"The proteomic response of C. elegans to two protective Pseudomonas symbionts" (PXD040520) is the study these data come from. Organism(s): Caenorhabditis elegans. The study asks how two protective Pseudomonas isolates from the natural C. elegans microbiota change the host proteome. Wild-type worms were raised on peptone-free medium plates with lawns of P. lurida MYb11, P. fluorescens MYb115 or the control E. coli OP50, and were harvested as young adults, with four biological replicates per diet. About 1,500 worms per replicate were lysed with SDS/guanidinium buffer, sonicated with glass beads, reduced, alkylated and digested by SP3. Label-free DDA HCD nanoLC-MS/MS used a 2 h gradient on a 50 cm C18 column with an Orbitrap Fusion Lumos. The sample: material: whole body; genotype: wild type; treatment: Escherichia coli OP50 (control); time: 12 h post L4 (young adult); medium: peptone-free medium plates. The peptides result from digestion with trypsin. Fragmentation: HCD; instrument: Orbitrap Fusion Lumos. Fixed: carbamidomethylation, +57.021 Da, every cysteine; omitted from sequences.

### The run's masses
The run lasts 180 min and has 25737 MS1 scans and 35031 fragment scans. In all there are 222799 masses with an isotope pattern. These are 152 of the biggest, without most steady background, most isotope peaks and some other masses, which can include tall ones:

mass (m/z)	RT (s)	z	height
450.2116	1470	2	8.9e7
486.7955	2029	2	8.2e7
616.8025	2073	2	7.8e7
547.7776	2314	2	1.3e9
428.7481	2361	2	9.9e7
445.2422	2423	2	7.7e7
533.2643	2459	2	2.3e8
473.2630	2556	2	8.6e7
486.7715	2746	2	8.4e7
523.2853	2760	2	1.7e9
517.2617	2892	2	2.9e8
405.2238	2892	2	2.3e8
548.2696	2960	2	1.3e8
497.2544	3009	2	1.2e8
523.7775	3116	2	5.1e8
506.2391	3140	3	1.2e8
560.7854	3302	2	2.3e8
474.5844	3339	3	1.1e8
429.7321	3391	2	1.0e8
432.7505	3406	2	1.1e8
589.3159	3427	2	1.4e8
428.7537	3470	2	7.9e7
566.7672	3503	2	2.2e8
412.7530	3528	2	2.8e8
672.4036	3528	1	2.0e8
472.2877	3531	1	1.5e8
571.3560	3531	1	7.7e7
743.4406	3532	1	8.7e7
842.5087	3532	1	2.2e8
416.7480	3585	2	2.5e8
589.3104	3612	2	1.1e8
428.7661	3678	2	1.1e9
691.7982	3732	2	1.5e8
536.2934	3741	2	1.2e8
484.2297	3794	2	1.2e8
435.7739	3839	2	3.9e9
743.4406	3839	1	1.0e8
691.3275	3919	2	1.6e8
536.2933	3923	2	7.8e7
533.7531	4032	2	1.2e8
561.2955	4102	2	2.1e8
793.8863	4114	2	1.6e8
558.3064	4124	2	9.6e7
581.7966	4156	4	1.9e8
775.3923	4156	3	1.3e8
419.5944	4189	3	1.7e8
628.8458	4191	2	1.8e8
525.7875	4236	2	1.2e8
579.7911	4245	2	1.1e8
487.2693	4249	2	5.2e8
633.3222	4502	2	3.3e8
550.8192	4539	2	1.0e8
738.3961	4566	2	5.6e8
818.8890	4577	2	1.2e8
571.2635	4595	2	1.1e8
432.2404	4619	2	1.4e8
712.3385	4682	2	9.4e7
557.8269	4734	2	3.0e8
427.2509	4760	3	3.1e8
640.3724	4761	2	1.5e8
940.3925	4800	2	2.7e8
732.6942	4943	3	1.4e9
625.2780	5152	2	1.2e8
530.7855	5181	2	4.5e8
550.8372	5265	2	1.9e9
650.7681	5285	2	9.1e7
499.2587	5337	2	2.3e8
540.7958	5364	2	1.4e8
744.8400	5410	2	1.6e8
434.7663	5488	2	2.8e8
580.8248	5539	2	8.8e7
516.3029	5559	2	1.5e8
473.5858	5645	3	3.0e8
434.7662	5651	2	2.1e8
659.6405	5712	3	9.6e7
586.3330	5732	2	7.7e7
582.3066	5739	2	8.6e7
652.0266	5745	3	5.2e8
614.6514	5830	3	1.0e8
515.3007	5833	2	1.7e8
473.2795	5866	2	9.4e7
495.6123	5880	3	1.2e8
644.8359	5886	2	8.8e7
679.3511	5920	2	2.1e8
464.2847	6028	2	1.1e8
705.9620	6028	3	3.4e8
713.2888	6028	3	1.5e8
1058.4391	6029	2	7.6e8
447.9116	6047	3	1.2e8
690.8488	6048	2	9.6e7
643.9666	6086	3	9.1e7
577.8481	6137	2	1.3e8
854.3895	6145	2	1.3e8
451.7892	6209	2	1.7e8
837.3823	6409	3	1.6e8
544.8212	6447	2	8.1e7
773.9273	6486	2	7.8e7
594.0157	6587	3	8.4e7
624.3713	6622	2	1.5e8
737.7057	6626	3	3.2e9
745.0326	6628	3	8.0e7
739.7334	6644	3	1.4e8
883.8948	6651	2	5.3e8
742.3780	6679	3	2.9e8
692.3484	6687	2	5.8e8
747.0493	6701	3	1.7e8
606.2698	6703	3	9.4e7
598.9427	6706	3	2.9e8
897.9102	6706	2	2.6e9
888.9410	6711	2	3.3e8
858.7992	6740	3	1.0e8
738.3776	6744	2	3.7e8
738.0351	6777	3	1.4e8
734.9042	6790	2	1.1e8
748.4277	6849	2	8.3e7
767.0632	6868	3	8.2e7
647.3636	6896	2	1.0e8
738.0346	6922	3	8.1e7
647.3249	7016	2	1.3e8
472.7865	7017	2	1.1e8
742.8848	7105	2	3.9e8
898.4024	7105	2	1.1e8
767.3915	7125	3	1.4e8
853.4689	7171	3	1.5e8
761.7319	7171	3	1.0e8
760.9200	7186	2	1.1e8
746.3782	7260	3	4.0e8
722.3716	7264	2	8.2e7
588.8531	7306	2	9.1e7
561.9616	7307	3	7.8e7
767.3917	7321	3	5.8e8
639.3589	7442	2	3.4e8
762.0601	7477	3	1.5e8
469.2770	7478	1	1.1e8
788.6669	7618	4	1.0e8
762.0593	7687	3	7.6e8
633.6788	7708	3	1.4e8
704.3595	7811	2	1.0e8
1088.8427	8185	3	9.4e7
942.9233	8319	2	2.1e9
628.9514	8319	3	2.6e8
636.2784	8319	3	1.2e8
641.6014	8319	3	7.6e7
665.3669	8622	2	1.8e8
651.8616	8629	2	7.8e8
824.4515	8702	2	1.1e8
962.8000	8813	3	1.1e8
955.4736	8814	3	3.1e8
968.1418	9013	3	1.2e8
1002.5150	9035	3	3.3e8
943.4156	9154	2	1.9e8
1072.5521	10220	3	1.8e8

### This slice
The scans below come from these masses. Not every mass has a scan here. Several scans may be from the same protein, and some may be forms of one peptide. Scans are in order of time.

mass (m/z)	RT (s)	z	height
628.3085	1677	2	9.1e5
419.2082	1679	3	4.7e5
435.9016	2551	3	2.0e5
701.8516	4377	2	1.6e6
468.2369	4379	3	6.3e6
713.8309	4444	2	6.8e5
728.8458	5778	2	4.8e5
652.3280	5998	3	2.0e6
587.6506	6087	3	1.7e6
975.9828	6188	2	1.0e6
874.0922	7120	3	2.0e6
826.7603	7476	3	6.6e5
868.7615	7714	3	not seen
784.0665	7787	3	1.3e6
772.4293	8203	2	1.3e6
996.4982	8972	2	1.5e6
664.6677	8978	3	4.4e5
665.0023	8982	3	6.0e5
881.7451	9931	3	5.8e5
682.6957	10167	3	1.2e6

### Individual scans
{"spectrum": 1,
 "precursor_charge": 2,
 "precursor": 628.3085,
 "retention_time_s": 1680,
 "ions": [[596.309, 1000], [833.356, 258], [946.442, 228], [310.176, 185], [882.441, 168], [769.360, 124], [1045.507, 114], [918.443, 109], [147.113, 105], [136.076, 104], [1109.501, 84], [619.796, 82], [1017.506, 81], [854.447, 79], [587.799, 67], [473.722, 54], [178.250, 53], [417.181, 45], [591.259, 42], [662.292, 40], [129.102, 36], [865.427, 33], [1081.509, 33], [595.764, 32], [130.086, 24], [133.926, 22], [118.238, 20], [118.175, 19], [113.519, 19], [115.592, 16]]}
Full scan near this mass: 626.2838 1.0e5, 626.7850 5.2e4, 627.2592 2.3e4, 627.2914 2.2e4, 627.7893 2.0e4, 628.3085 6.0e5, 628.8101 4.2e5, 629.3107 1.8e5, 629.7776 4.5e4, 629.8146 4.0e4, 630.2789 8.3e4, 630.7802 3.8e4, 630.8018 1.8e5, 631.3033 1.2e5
Identified fragments: 147.11 y_1 +K, 310.18 y_2 +Y, 591.26 b_5, 662.29 b_6 +A, 833.36 b_8 +GN, 417.18 b_8²⁺, 946.44 b_9 +L, 473.72 b_9²⁺, 1109.50 b_10 +Y, 129.10 y_1-H2O, 130.09 y_1-NH3, 1081.51 y_10-H2O, 769.36 b_8-CH4SO, 882.44 b_9-CH4SO, 1045.51 b_10-CH4SO, 918.44 a_9, 596.31 precursor-CH4SO²⁺, 619.80 precursor-NH3²⁺, 136.08 immonium Y
Best hit: RM[+15.9949]ESAAGNLYK
Match probability: 0.99
Could also be: -

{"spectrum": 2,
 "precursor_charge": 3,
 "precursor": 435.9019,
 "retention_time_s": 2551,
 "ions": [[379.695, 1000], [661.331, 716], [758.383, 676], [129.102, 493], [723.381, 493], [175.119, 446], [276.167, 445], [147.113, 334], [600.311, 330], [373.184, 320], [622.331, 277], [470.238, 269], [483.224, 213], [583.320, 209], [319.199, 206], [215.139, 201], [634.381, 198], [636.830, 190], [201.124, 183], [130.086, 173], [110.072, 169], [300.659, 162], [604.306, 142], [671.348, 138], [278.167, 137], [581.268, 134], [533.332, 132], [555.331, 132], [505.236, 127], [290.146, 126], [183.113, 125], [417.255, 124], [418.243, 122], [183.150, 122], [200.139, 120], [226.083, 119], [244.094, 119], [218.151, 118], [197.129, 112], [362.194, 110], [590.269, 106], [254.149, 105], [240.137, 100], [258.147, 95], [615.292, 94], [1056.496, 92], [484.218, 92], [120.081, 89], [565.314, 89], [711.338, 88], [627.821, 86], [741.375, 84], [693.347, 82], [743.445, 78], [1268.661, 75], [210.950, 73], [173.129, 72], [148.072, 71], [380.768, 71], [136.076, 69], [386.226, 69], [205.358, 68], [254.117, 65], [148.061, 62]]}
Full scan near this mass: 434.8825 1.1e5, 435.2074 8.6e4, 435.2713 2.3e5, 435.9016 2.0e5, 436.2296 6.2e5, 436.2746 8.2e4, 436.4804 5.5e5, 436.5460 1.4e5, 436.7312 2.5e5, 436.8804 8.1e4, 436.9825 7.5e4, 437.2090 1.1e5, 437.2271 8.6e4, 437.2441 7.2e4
Identified fragments: 175.12 y_1 +R, 290.15 y_2 +D, 418.24 y_3 +K, 565.31 y_4 +F, 622.33 y_5 +G, 723.38 y_6 +T, 362.19 y_6²⁺, 373.18 b_3 +TRD, 470.24 b_4 +P, 583.32 b_5 +I, 555.33 a_5, 120.08 immonium F
Best hit: TRDPITGFKDR
Match probability: 0.99
Could also be: -

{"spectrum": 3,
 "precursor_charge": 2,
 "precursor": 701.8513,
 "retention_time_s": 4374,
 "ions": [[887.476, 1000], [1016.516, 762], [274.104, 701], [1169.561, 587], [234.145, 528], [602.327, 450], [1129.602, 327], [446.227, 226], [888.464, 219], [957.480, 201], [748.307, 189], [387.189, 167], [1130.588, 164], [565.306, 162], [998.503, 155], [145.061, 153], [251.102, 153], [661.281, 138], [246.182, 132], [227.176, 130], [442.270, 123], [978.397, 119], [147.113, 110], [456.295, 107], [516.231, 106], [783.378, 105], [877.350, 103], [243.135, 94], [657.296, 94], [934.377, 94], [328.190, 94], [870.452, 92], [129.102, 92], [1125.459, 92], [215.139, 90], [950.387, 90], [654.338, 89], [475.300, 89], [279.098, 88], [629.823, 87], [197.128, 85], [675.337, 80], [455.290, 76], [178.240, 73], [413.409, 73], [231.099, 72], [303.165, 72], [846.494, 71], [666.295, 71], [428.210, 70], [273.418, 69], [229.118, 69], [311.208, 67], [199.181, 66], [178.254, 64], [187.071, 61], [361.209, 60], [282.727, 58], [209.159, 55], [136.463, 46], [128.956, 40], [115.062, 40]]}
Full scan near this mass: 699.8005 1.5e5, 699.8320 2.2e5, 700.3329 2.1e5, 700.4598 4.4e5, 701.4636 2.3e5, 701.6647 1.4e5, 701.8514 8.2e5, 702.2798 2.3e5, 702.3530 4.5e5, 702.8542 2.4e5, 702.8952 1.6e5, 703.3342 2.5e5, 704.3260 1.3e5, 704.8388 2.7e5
Identified fragments: 147.11 y_1 +K, 234.15 y_2 +S, 446.23 y_4 +PD, 602.33 y_5 +R, 887.48 y_7 +WV, 1016.52 y_8 +E, 1129.60 y_9 +L, 565.31 y_9²⁺, 629.82 y_10²⁺ +E, 145.06 b_2 +SG, 274.10 b_3 +E, 387.19 b_4 +L, 516.23 b_5 +E, 957.48 b_8 +WVR, 1169.56 b_10 +PD, 129.10 y_1-H2O, 870.45 y_7-NH3, 998.50 y_8-H2O, 187.07 internal GE, 215.14 internal EL-CO, 243.14 internal EL
Best hit: SGELEWVRPDSK
Match probability: 0.99
Could also be: -

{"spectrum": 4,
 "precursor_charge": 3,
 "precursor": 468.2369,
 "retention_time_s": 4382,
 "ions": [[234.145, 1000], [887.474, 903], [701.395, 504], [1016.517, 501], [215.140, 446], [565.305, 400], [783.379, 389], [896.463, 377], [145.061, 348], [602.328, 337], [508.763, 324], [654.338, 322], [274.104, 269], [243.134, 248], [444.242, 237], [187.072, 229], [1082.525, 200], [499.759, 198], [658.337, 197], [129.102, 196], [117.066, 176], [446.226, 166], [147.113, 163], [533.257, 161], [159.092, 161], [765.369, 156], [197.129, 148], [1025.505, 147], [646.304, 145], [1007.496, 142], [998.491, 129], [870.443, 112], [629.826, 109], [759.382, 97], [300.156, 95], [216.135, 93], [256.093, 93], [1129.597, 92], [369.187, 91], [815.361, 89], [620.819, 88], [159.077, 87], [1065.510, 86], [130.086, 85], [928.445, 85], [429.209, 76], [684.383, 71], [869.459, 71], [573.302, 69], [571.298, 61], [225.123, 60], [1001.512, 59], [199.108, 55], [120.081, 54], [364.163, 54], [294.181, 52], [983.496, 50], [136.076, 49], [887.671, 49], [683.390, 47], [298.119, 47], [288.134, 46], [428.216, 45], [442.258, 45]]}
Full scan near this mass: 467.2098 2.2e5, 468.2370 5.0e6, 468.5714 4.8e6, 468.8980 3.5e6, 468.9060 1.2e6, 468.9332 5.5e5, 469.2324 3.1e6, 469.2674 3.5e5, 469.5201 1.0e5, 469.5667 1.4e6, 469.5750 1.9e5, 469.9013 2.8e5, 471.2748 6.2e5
Same neutral mass as scan 3, at another charge and at about the same time. The peaks in common include scan 3's y_2, y_4, y_5, y_7, y_8, y_9, y_9²⁺ and y_10²⁺.
Identified fragments: 147.11 y_1 +K, 234.15 y_2 +S, 446.23 y_4 +PD, 602.33 y_5 +R, 701.40 y_6 +V, 887.47 y_7 +W, 444.24 y_7²⁺, 1016.52 y_8 +E, 508.76 y_8²⁺, 1129.60 y_9 +L, 565.31 y_9²⁺, 629.83 y_10²⁺ +E, 658.34 y_11²⁺ +G, 145.06 b_2 +SG, 274.10 b_3 +E, 129.10 y_1-H2O, 130.09 y_1-NH3, 216.14 y_2-H2O, 428.22 y_4-H2O, 683.39 y_6-H2O, 869.46 y_7-H2O, 870.44 y_7-NH3, 499.76 y_8-H2O²⁺, 620.82 y_10-H2O²⁺, 256.09 b_3-H2O, 117.07 a_2, 159.08 internal GE-CO, 187.07 internal GE, 215.14 internal EL-CO, 225.12 internal EL-H2O, 243.13 internal EL, 300.16 internal GEL, 369.19 internal RPD, 442.26 internal WVR, 571.30 internal EWVR, 159.09 immonium W
Best hit: SGELEWVRPDSK
Match probability: 0.99
Could also be: -

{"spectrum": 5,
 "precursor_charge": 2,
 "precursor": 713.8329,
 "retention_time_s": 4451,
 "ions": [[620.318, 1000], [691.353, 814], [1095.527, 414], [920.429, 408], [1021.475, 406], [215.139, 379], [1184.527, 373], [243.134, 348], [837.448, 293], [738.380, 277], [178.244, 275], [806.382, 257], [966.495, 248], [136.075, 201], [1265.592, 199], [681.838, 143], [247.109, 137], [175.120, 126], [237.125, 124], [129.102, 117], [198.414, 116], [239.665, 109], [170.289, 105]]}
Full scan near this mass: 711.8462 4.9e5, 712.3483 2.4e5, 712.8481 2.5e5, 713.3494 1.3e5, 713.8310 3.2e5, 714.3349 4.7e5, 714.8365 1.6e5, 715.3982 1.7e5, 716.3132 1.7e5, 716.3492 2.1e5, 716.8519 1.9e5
Identified fragments: 175.12 y_1 +R, 620.32 y_5, 691.35 y_6 +A, 806.38 y_7 +D, 920.43 y_8 +N, 1021.48 y_9 +T, 1184.53 y_10 +Y, 243.13 b_2 +LE, 215.14 a_2, 136.08 immonium Y
Best hit: LEYTNDAPSNFR
Match probability: 0.99
Could also be: -

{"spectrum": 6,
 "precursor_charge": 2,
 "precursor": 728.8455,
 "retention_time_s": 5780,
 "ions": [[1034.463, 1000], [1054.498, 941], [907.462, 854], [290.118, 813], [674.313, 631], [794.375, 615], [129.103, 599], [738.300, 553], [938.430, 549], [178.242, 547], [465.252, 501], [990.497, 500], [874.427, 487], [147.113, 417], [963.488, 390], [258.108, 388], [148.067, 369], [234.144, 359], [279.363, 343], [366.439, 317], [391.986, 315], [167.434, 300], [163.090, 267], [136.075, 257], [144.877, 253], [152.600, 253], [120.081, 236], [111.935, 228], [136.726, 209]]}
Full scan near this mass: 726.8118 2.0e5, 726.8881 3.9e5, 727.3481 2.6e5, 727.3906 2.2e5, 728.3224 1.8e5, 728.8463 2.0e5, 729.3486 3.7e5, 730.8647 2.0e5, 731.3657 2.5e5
Identified fragments: 147.11 y_1 +K, 234.14 y_2 +S, 794.38 y_7, 907.46 y_8 +L, 1054.50 y_9 +M[+15.9949], 290.12 b_3 +TGM, 129.10 y_1-H2O, 990.50 y_9-CH4SO
Best hit: TGMIM[+15.9949]LCGEITSK
Match probability: 0.99
Could also be: -

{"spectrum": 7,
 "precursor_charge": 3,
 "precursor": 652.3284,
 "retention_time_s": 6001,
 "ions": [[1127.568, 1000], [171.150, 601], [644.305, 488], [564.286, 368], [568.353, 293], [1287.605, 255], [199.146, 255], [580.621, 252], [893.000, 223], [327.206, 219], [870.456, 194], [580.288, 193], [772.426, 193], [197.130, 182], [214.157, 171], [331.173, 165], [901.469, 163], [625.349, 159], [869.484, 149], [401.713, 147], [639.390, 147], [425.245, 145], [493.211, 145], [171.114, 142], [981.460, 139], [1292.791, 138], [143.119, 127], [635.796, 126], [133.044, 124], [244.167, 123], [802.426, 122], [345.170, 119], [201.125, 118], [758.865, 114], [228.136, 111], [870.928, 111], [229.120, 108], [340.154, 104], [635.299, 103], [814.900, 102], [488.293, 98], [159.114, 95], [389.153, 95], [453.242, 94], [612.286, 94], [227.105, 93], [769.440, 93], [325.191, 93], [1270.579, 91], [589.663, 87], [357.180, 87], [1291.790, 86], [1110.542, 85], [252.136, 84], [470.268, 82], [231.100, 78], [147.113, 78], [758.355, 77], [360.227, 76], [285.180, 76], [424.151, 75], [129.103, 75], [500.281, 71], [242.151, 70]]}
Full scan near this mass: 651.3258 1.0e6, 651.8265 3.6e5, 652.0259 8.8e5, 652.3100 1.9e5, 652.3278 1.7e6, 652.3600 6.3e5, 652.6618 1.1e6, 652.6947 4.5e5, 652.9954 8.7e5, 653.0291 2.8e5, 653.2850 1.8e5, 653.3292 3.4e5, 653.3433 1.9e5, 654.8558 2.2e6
Identified fragments: 147.11 y_1 +K, 360.23 y_3 +NV, 488.29 y_4 +Q, 625.35 y_5 +H, 772.43 y_6 +F, 901.47 y_7 +E, 1127.57 y_9 +PE, 564.29 y_9²⁺, 1287.61 y_10 +C, 644.31 y_10²⁺, 758.36 y_12²⁺ +DI, 814.90 y_13²⁺ +I, 199.15 b_2 +VV, 327.21 b_3 +Q, 129.10 y_1-H2O, 1110.54 y_9-NH3, 1270.58 y_10-NH3, 635.30 y_10-H2O²⁺, 635.80 y_10-NH3²⁺, 171.15 a_2, 357.18 internal QID, 389.15 internal DIC, 470.27 internal QIDI, 133.04 immonium C(cam)
Best hit: VVQIDICPEEFHQNVK
Match probability: 0.99
Could also be: -

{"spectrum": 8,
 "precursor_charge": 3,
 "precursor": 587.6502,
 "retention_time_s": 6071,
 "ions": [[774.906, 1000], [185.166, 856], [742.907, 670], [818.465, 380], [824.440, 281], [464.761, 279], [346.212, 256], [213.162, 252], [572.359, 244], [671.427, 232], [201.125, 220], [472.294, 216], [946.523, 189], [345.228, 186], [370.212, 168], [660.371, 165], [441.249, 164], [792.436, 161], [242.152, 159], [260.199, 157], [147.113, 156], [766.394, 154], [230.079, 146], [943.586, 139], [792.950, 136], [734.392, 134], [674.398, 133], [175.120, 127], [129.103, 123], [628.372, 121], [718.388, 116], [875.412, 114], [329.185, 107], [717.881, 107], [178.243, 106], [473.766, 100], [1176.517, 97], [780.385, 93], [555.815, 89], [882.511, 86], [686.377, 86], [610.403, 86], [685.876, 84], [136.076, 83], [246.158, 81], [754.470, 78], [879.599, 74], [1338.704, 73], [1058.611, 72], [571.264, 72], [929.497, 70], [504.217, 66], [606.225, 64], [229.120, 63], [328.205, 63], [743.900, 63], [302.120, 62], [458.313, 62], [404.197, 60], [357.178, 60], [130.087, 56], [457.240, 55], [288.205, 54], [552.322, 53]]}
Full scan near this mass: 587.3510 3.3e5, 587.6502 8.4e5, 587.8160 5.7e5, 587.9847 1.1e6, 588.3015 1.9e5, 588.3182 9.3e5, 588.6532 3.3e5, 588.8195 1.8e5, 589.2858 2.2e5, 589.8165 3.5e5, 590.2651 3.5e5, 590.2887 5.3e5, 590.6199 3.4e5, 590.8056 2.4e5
Identified fragments: 147.11 y_1 +K, 260.20 y_2 +I, 674.40 y_6, 943.59 y_8 +LR, 472.29 y_8²⁺, 1058.61 y_9 +D, 660.37 y_11²⁺ +NF, 717.88 y_12²⁺ +D, 774.91 y_13²⁺ +N, 824.44 y_14²⁺ +V, 213.16 b_2 +IV, 129.10 y_1-H2O, 130.09 y_1-NH3, 329.19 y_6-NH3²⁺, 628.37 y_11-CH4SO²⁺, 742.91 y_13-CH4SO²⁺, 766.39 y_13-NH3²⁺, 792.44 y_14-CH4SO²⁺, 185.17 a_2, 302.12 internal PGM[+15.9949], 718.39 y_12²⁺ 13C
Best hit: IVNDNFDLRPGM[+15.9949]IIK
Match probability: 0.99
Could also be: -

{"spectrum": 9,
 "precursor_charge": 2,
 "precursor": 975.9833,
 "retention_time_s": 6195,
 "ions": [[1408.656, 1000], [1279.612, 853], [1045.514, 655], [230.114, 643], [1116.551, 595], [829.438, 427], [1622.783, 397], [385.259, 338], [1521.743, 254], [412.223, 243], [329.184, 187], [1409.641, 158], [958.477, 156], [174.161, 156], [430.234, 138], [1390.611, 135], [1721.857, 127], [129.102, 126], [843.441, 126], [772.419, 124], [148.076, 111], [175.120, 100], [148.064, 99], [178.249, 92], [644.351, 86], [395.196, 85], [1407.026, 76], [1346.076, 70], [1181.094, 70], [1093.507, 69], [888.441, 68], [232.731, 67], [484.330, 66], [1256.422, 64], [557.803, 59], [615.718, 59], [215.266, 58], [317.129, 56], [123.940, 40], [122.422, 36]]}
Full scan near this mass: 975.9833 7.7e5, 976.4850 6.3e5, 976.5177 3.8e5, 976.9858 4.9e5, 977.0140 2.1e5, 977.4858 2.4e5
Identified fragments: 175.12 y_1 +R, 385.26 y_3 +PL, 484.33 y_4 +V, 644.35 y_5 +C, 772.42 y_7 +GA, 829.44 y_8 +G, 958.48 y_9 +E, 1045.51 y_10 +S, 1116.55 y_11 +A, 1279.61 y_12 +Y, 1408.66 y_13 +E, 1521.74 y_14 +I, 1622.78 y_15 +T, 1721.86 y_16 +V, 230.11 b_2 +TQ, 329.18 b_3 +V, 430.23 b_4 +T, 412.22 b_4-H2O, 888.44 b_8-H2O
Best hit: TQVTIEYASEGGACVPLR
Match probability: 0.99
Could also be: -

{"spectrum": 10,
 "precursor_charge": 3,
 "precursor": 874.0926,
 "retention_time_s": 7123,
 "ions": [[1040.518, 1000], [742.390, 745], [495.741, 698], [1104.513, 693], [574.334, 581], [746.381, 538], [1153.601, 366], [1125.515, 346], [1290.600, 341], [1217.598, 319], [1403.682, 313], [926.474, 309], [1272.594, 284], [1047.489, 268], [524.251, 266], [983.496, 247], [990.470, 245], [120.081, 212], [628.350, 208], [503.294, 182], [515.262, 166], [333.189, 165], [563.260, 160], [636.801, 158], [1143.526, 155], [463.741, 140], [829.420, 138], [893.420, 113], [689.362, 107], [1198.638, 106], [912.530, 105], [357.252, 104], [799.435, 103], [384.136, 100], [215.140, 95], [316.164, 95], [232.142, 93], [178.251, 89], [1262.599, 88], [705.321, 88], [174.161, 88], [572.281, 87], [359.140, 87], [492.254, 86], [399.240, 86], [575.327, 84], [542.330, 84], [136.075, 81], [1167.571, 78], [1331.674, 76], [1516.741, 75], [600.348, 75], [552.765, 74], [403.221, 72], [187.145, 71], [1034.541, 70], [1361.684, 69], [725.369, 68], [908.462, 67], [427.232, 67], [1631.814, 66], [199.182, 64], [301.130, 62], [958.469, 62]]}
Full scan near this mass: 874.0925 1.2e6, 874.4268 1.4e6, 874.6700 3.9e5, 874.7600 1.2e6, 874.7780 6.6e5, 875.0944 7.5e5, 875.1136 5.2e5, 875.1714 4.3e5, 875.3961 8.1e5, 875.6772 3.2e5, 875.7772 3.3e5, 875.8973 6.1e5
Identified fragments: 232.14 y_2 +GR, 333.19 y_3 +T, 503.29 y_5 +GL, 574.33 y_6 +A, 689.36 y_7 +D, 746.38 y_8 +G, 893.42 y_9 +M[+15.9949], 990.47 y_10 +P, 495.74 y_10²⁺, 1047.49 y_11 +G, 524.25 y_11²⁺, 1104.51 y_12 +G, 552.77 y_12²⁺, 1217.60 y_13 +I, 215.14 b_2 +TI, 515.26 b_4 +YH, 628.35 b_5 +L, 742.39 b_6 +N, 1143.53 b_10, 1290.60 b_11 +F, 1403.68 b_12 +I, 316.16 y_3-NH3, 829.42 y_9-CH4SO, 926.47 y_10-CH4SO, 463.74 y_10-CH4SO²⁺, 983.50 y_11-CH4SO, 492.25 y_11-CH4SO²⁺, 1040.52 y_12-CH4SO, 1153.60 y_13-CH4SO, 725.37 b_6-NH3, 1125.52 b_10-H2O, 563.26 b_10-H2O²⁺, 1272.59 b_11-H2O, 636.80 b_11-H2O²⁺, 187.15 a_2, 600.35 a_5, 1262.60 a_11, 301.13 internal YH, 359.14 internal GGPM[+15.9949], 120.08 immonium F, 136.08 immonium Y
Best hit: TIYHLNPCGSFIIGGPM[+15.9949]GDAGLTGR
Match probability: 0.99
Could also be: -

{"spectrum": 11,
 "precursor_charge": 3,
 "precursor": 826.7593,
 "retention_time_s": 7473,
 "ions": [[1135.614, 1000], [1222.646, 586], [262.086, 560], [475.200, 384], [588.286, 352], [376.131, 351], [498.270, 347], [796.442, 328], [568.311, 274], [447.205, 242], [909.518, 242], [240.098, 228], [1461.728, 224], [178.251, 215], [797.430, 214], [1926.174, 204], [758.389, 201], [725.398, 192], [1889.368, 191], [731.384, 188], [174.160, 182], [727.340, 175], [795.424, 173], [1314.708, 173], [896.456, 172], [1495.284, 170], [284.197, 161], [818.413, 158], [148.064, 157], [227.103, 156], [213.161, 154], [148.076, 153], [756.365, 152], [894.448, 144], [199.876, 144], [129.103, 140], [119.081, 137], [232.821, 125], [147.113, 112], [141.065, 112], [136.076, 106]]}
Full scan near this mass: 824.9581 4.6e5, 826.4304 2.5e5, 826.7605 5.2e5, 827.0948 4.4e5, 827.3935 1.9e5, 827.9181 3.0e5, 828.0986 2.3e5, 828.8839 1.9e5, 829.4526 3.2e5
Identified fragments: 147.11 y_1 +K, 498.27 y_4 +HVD, 725.40 y_7 +AGV, 796.44 y_8 +A, 909.52 y_9 +I, 1135.61 y_11 +PE, 568.31 y_11²⁺, 1222.65 y_12 +S, 262.09 b_2 +TC, 376.13 b_3 +N, 475.20 b_4 +V, 588.29 b_5 +L, 758.39 b_7 +VA, 129.10 y_1-H2O, 1461.73 y_14-NH3, 447.21 a_4, 213.16 internal VL, 227.10 internal PE, 284.20 internal LVA
Best hit: TCNVLVALEQQSPEIAAGVHVDK
Match probability: 0.99
Could also be: -

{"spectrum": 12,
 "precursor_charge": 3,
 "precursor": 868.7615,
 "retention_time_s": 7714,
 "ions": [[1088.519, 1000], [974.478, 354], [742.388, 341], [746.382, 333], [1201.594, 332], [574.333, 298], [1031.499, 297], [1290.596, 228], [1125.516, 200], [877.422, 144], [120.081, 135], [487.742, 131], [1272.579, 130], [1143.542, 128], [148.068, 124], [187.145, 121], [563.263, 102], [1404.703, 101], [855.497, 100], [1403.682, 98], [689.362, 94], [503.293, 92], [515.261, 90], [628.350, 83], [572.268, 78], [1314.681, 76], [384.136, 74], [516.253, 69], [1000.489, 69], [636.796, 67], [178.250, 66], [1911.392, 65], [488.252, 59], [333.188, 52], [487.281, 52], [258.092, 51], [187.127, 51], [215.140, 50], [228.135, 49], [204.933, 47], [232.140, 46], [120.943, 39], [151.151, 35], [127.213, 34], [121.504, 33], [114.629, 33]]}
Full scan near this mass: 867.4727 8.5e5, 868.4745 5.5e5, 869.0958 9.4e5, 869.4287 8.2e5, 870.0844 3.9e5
Against scan 10, this peptide measures about 15.99 Da lighter. The peaks in common include that scan's b_11, b_12, y_2, y_3, y_5, y_6, y_7 and y_8. Moved by the same mass, divided by the ion's charge: that scan's y_9 to 877.42, y_10 to 974.48, y_10²⁺ to 487.74, y_11 to 1031.50, y_11²⁺ to 516.25.
Identified fragments: 232.14 y_2 +GR, 333.19 y_3 +T, 503.29 y_5 +GL, 574.33 y_6 +A, 689.36 y_7 +D, 746.38 y_8 +G, 877.42 y_9 +M, 974.48 y_10 +P, 487.74 y_10²⁺, 1031.50 y_11 +G, 516.25 y_11²⁺, 1088.52 y_12 +G, 1201.59 y_13 +I, 1314.68 y_14 +I, 215.14 b_2 +TI, 515.26 b_4 +YH, 628.35 b_5 +L, 742.39 b_6 +N, 1143.54 b_10, 572.27 b_10²⁺, 1290.60 b_11 +F, 1403.68 b_12 +I, 1125.52 b_10-H2O, 563.26 b_10-H2O²⁺, 1272.58 b_11-H2O, 636.80 b_11-H2O²⁺, 187.15 a_2, 228.14 internal LN, 258.09 internal PC, 120.08 immonium F
Best hit: TIYHLNPCGSFIIGGPMGDAGLTGR
Match probability: 0.99
Could also be: -

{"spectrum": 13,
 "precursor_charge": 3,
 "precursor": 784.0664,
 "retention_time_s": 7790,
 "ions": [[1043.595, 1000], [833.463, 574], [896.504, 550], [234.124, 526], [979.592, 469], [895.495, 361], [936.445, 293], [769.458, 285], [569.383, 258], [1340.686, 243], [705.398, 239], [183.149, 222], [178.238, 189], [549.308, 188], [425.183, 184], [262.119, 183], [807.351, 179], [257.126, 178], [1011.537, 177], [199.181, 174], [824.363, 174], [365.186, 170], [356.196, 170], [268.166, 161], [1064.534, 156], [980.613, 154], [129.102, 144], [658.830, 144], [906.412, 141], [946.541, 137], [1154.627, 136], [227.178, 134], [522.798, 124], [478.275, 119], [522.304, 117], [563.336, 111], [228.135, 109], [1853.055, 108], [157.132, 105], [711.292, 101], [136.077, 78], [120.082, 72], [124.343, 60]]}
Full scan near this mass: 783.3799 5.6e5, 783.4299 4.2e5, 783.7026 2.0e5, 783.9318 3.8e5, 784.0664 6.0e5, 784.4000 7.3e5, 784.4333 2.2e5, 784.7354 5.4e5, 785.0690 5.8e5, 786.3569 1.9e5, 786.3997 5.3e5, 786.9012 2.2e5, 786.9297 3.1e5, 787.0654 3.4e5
Identified fragments: 365.19 y_3 +AM[+15.9949]K, 478.28 y_4 +L, 549.31 y_5 +A, 705.40 y_7 +GV, 833.46 y_9 +GA, 946.54 y_10 +L, 1043.60 y_11 +P, 522.30 y_11²⁺, 262.12 b_2 +NF, 425.18 b_3 +Y, 824.36 b_8, 129.10 y_1-H2O, 769.46 y_9-CH4SO, 979.59 y_11-CH4SO, 1154.63 y_12-NH3, 234.12 a_2, 228.14 internal VGA, 257.13 internal QQ, 268.17 internal PLG, 356.20 internal VGAQ, 120.08 immonium F, 136.08 immonium Y
Best hit: NFYGGN[+0.9840]GIVGAQQPLGAGVALAM[+15.9949]K
Match probability: 0.90
Could also be: -

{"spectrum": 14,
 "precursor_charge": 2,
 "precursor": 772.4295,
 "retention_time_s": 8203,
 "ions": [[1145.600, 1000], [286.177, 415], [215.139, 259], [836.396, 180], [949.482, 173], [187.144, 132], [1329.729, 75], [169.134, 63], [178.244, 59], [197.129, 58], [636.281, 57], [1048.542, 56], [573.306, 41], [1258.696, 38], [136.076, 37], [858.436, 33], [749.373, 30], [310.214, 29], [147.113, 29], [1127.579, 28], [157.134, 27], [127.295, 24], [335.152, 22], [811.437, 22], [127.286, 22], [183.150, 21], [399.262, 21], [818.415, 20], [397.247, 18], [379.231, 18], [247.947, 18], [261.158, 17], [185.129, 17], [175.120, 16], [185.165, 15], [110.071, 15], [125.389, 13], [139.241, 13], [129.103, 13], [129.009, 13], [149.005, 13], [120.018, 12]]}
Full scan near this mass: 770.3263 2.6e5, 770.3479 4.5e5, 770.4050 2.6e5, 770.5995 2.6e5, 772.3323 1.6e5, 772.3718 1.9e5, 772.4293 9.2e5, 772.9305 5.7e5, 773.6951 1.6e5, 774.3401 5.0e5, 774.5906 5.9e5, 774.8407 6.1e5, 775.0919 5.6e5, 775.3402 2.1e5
Identified fragments: 175.12 y_1 +R, 335.15 y_2 +C, 636.28 y_5 +TAE, 749.37 y_6 +L, 836.40 y_7 +S, 949.48 y_8 +L, 1048.54 y_9 +V, 1145.60 y_10 +P, 573.31 y_10²⁺, 1258.70 y_11 +L, 1329.73 y_12 +A, 215.14 b_2 +TL, 286.18 b_3 +A, 399.26 b_4 +L, 1127.58 y_10-H2O, 197.13 b_2-H2O, 187.14 a_2, 157.13 internal LA-CO, 185.13 internal LA, 310.21 internal LPV, 397.25 internal PVLS
Best hit: TLALPVLSLTAECR
Match probability: 0.99
Could also be: -

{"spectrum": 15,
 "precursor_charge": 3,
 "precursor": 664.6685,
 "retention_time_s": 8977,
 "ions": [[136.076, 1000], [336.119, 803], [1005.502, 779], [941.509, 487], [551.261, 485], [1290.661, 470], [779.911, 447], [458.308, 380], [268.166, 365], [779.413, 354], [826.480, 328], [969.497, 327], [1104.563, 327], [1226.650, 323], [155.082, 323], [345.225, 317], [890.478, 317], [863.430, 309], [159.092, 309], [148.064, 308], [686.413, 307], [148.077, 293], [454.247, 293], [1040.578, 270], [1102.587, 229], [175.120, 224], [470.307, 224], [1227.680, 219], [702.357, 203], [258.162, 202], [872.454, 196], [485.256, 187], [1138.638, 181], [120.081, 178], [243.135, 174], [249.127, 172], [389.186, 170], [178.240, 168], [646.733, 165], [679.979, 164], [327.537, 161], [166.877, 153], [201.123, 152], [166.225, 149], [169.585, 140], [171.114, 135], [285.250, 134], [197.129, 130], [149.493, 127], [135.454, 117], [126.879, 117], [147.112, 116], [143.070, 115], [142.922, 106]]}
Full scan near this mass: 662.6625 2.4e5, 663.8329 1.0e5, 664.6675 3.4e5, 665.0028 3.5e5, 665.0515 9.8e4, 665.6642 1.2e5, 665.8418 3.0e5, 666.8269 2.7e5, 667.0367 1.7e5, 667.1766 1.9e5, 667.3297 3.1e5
Identified fragments: 175.12 y_1 +R, 345.23 y_3 +AV, 458.31 y_4 +L, 686.41 y_6 +DI, 890.48 y_8 +GM[+15.9949], 1005.50 y_9 +D, 1104.56 y_10 +V, 1290.66 y_11 +W, 779.41 y_14²⁺ +PGI, 336.12 b_3 +GDY, 702.36 b_7, 826.48 y_8-CH4SO, 872.45 y_8-H2O, 941.51 y_9-CH4SO, 1040.58 y_10-CH4SO, 1226.65 y_11-CH4SO, 969.50 b_9-H2O, 155.08 internal PG, 171.11 internal GI, 197.13 internal VP, 268.17 internal PGI, 454.25 internal PGIW, 136.08 immonium Y, 159.09 immonium W, 779.91 y_14²⁺ 13C
Best hit: GDYVPGIWVDGM[+15.9949]DILAVR
Match probability: 0.99
Could also be: -

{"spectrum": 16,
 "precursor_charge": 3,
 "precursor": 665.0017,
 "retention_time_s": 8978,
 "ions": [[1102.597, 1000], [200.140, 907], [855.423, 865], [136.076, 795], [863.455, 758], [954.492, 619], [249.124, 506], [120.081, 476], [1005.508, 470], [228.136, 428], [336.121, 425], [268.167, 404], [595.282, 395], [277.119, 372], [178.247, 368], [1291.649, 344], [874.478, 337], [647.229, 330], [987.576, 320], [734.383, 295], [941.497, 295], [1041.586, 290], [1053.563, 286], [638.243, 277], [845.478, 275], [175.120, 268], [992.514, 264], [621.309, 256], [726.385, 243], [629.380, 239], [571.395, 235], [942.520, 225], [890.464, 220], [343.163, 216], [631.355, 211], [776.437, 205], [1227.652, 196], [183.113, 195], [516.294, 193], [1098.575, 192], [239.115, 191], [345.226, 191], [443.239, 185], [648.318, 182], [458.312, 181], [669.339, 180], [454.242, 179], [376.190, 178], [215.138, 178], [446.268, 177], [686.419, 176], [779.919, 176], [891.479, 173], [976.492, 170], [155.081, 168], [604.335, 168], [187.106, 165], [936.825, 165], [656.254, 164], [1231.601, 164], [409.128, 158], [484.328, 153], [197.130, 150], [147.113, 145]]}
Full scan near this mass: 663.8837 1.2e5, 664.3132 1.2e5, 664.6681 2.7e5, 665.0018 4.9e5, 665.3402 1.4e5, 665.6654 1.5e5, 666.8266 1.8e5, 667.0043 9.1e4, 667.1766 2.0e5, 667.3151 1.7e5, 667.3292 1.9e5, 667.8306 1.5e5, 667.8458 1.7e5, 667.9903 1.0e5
Identified fragments: 175.12 y_1 +R, 345.23 y_3 +AV, 458.31 y_4 +L, 571.40 y_5 +I, 686.42 y_6 +D, 1005.51 y_9 +DGM[+15.9949], 336.12 b_3 +GDY, 136.08 immonium Y
Best hit: GDYVPGIWVDGM[+15.9949]DILAVR picked at isotope +1
Match probability: 0.90
Could also be: -

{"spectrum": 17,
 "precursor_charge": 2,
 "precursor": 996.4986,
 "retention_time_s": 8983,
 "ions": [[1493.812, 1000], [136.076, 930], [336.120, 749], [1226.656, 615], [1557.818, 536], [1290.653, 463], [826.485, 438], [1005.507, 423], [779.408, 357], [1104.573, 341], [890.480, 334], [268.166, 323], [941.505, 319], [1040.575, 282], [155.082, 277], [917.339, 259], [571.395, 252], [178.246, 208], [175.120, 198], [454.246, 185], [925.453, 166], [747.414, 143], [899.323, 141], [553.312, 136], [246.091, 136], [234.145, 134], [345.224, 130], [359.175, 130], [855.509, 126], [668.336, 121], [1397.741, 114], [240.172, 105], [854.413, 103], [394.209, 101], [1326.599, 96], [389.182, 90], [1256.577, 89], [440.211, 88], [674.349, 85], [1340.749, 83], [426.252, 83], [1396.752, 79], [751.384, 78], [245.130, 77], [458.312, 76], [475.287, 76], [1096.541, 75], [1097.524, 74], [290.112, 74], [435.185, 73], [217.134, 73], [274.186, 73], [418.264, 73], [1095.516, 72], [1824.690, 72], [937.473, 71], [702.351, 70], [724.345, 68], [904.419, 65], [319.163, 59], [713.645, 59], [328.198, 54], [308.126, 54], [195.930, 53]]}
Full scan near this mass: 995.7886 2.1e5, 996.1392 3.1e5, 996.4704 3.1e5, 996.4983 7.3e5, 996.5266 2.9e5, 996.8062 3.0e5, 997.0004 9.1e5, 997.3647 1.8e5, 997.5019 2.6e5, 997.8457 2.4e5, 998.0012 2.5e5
Same neutral mass as scan 15, at another charge and at about the same time. Recurring here: that scan's y_1, y_3, y_4, y_8, y_9, y_10, y_11 and y_14²⁺.
Identified fragments: 175.12 y_1 +R, 274.19 y_2 +V, 345.22 y_3 +A, 458.31 y_4 +L, 571.40 y_5 +I, 890.48 y_8 +GM[+15.9949]D, 1005.51 y_9 +D, 1104.57 y_10 +V, 1290.65 y_11 +W, 1557.82 y_14 +PGI, 779.41 y_14²⁺, 336.12 b_3 +GDY, 435.19 b_4 +V, 702.35 b_7 +PGI, 328.20 y_3-NH3, 826.49 y_8-CH4SO, 941.51 y_9-CH4SO, 1040.58 y_10-CH4SO, 1226.66 y_11-CH4SO, 1493.81 y_14-CH4SO, 747.41 y_14-CH4SO²⁺, 308.13 a_3, 674.35 a_7, 155.08 internal PG, 268.17 internal PGI, 454.25 internal PGIW, 553.31 internal PGIWV, 136.08 immonium Y
Best hit: GDYVPGIWVDGM[+15.9949]DILAVR
Match probability: 0.99
Could also be: -

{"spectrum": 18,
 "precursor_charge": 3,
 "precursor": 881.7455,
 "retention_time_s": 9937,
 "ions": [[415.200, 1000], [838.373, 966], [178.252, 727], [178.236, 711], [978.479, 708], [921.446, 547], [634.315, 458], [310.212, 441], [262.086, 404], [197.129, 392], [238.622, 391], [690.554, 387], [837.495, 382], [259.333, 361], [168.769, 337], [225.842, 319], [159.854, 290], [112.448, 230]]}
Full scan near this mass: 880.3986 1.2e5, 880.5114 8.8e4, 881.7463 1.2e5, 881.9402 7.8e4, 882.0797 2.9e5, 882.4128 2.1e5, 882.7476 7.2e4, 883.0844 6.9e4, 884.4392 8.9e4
Identified fragments: 634.32 y_6, 838.37 y_8 +GM[+15.9949], 415.20 b_3 +LWD, 837.50 b_7, 921.45 y_9-CH4SO, 262.09 internal GM[+15.9949]G, 310.21 internal LPV
Best hit: LWDLPVLFVCENN[+0.9840]GFGM[+15.9949]GTTAER
Match probability: 0.45
Could also be: LWDLPVLFVCEN[+0.9840]NGFGM[+15.9949]GTTAER (0.15)

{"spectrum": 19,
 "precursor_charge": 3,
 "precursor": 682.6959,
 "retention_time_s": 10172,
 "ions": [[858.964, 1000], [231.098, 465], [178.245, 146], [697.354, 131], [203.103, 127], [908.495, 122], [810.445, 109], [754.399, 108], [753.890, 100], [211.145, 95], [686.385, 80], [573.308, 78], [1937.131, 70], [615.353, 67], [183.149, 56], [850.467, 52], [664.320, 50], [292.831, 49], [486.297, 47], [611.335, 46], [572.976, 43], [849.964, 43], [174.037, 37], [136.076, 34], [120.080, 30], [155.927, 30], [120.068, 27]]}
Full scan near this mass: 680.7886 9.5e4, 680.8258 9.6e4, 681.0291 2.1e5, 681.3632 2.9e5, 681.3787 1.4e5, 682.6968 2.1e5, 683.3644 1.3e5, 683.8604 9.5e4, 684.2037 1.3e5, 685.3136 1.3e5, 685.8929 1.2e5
Identified fragments: 486.30 y_4, 615.35 y_5 +E, 686.39 y_6 +A, 611.34 y_11²⁺, 697.35 y_13²⁺ +GD, 753.89 y_14²⁺ +L, 810.45 y_15²⁺ +L, 858.96 y_16²⁺ +P, 572.98 y_16³⁺, 908.50 y_17²⁺ +V, 231.10 b_2 +TE, 849.96 y_16-H2O²⁺, 203.10 a_2, 183.15 internal PL-CO, 211.15 internal PL, 573.31 y_16³⁺ 13C, 850.47 y_16-H2O²⁺ 13C
Best hit: TEVPLLGDIGETLAELTPR and a sodium ion in place of a proton (+21.982 Da), position not fixed by the fragments
Match probability: 0.90
Could also be: -

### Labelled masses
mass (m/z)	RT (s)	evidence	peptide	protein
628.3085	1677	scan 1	RM[+15.9949]ESAAGNLYK	pdha-1
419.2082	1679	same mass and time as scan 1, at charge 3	RM[+15.9949]ESAAGNLYK	pdha-1
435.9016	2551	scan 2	TRDPITGFKDR	pdha-1
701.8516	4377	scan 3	SGELEWVRPDSK	sams-3 (or a close relative)
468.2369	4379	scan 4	SGELEWVRPDSK	sams-3 (or a close relative)
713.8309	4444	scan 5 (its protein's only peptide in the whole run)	LEYTNDAPSNFR	htp-1 (rests on one peptide)
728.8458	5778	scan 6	TGMIM[+15.9949]LCGEITSK	sams-3 (or a close relative)
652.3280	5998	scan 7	VVQIDICPEEFHQNVK	hacl-1
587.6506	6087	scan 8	IVNDNFDLRPGM[+15.9949]IIK	sams-3 (or a close relative)
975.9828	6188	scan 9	TQVTIEYASEGGACVPLR	sams-3 (or a close relative)
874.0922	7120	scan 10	TIYHLNPCGSFIIGGPM[+15.9949]GDAGLTGR	sams-3 (or a close relative)
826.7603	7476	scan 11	TCNVLVALEQQSPEIAAGVHVDK	sams-3 (or a close relative)
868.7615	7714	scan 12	TIYHLNPCGSFIIGGPMGDAGLTGR	sams-3 (or a close relative)
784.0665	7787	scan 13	NFYGGN[+0.9840]GIVGAQQPLGAGVALAM[+15.9949]K	pdha-1
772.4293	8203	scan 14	TLALPVLSLTAECR	hacl-1
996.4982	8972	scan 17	GDYVPGIWVDGM[+15.9949]DILAVR	pdha-1
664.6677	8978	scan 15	GDYVPGIWVDGM[+15.9949]DILAVR	pdha-1
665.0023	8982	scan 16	GDYVPGIWVDGM[+15.9949]DILAVR picked at isotope +1	pdha-1
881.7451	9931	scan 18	LWDLPVLFVCENN[+0.9840]GFGM[+15.9949]GTTAER (only a guess)	pdha-1, if the peptide is right
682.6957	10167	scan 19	TEVPLLGDIGETLAELTPR + a sodium ion in place of a proton (+21.982 Da) (site open)	hacl-1

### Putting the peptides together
- Scans 1, 2, 13, 15, 16 and 17: 4 peptides of Probable pyruvate dehydrogenase E1 component subunit alpha, mitochondrial (pdha-1, P52899). These scans cover residues 67-77, 153-176, 240-257 and 307-317 of its 397 residues. Scan 18 may belong here too.
- Scans 3, 4, 6, 8, 9, 10, 11 and 12: 6 peptides of Probable S-adenosylmethionine synthase 3 (sams-3, P50305). These scans cover residues 50-62, 91-113, 158-187, 228-252 and 336-350 of its 404 residues. Each could also come from a close relative.
- Scans 7, 14 and 19: 3 peptides of 2-hydroxyacyl-CoA lyase (hacl-1, Q17474). These scans cover residues 360-394 and 560-573 of its 634 residues.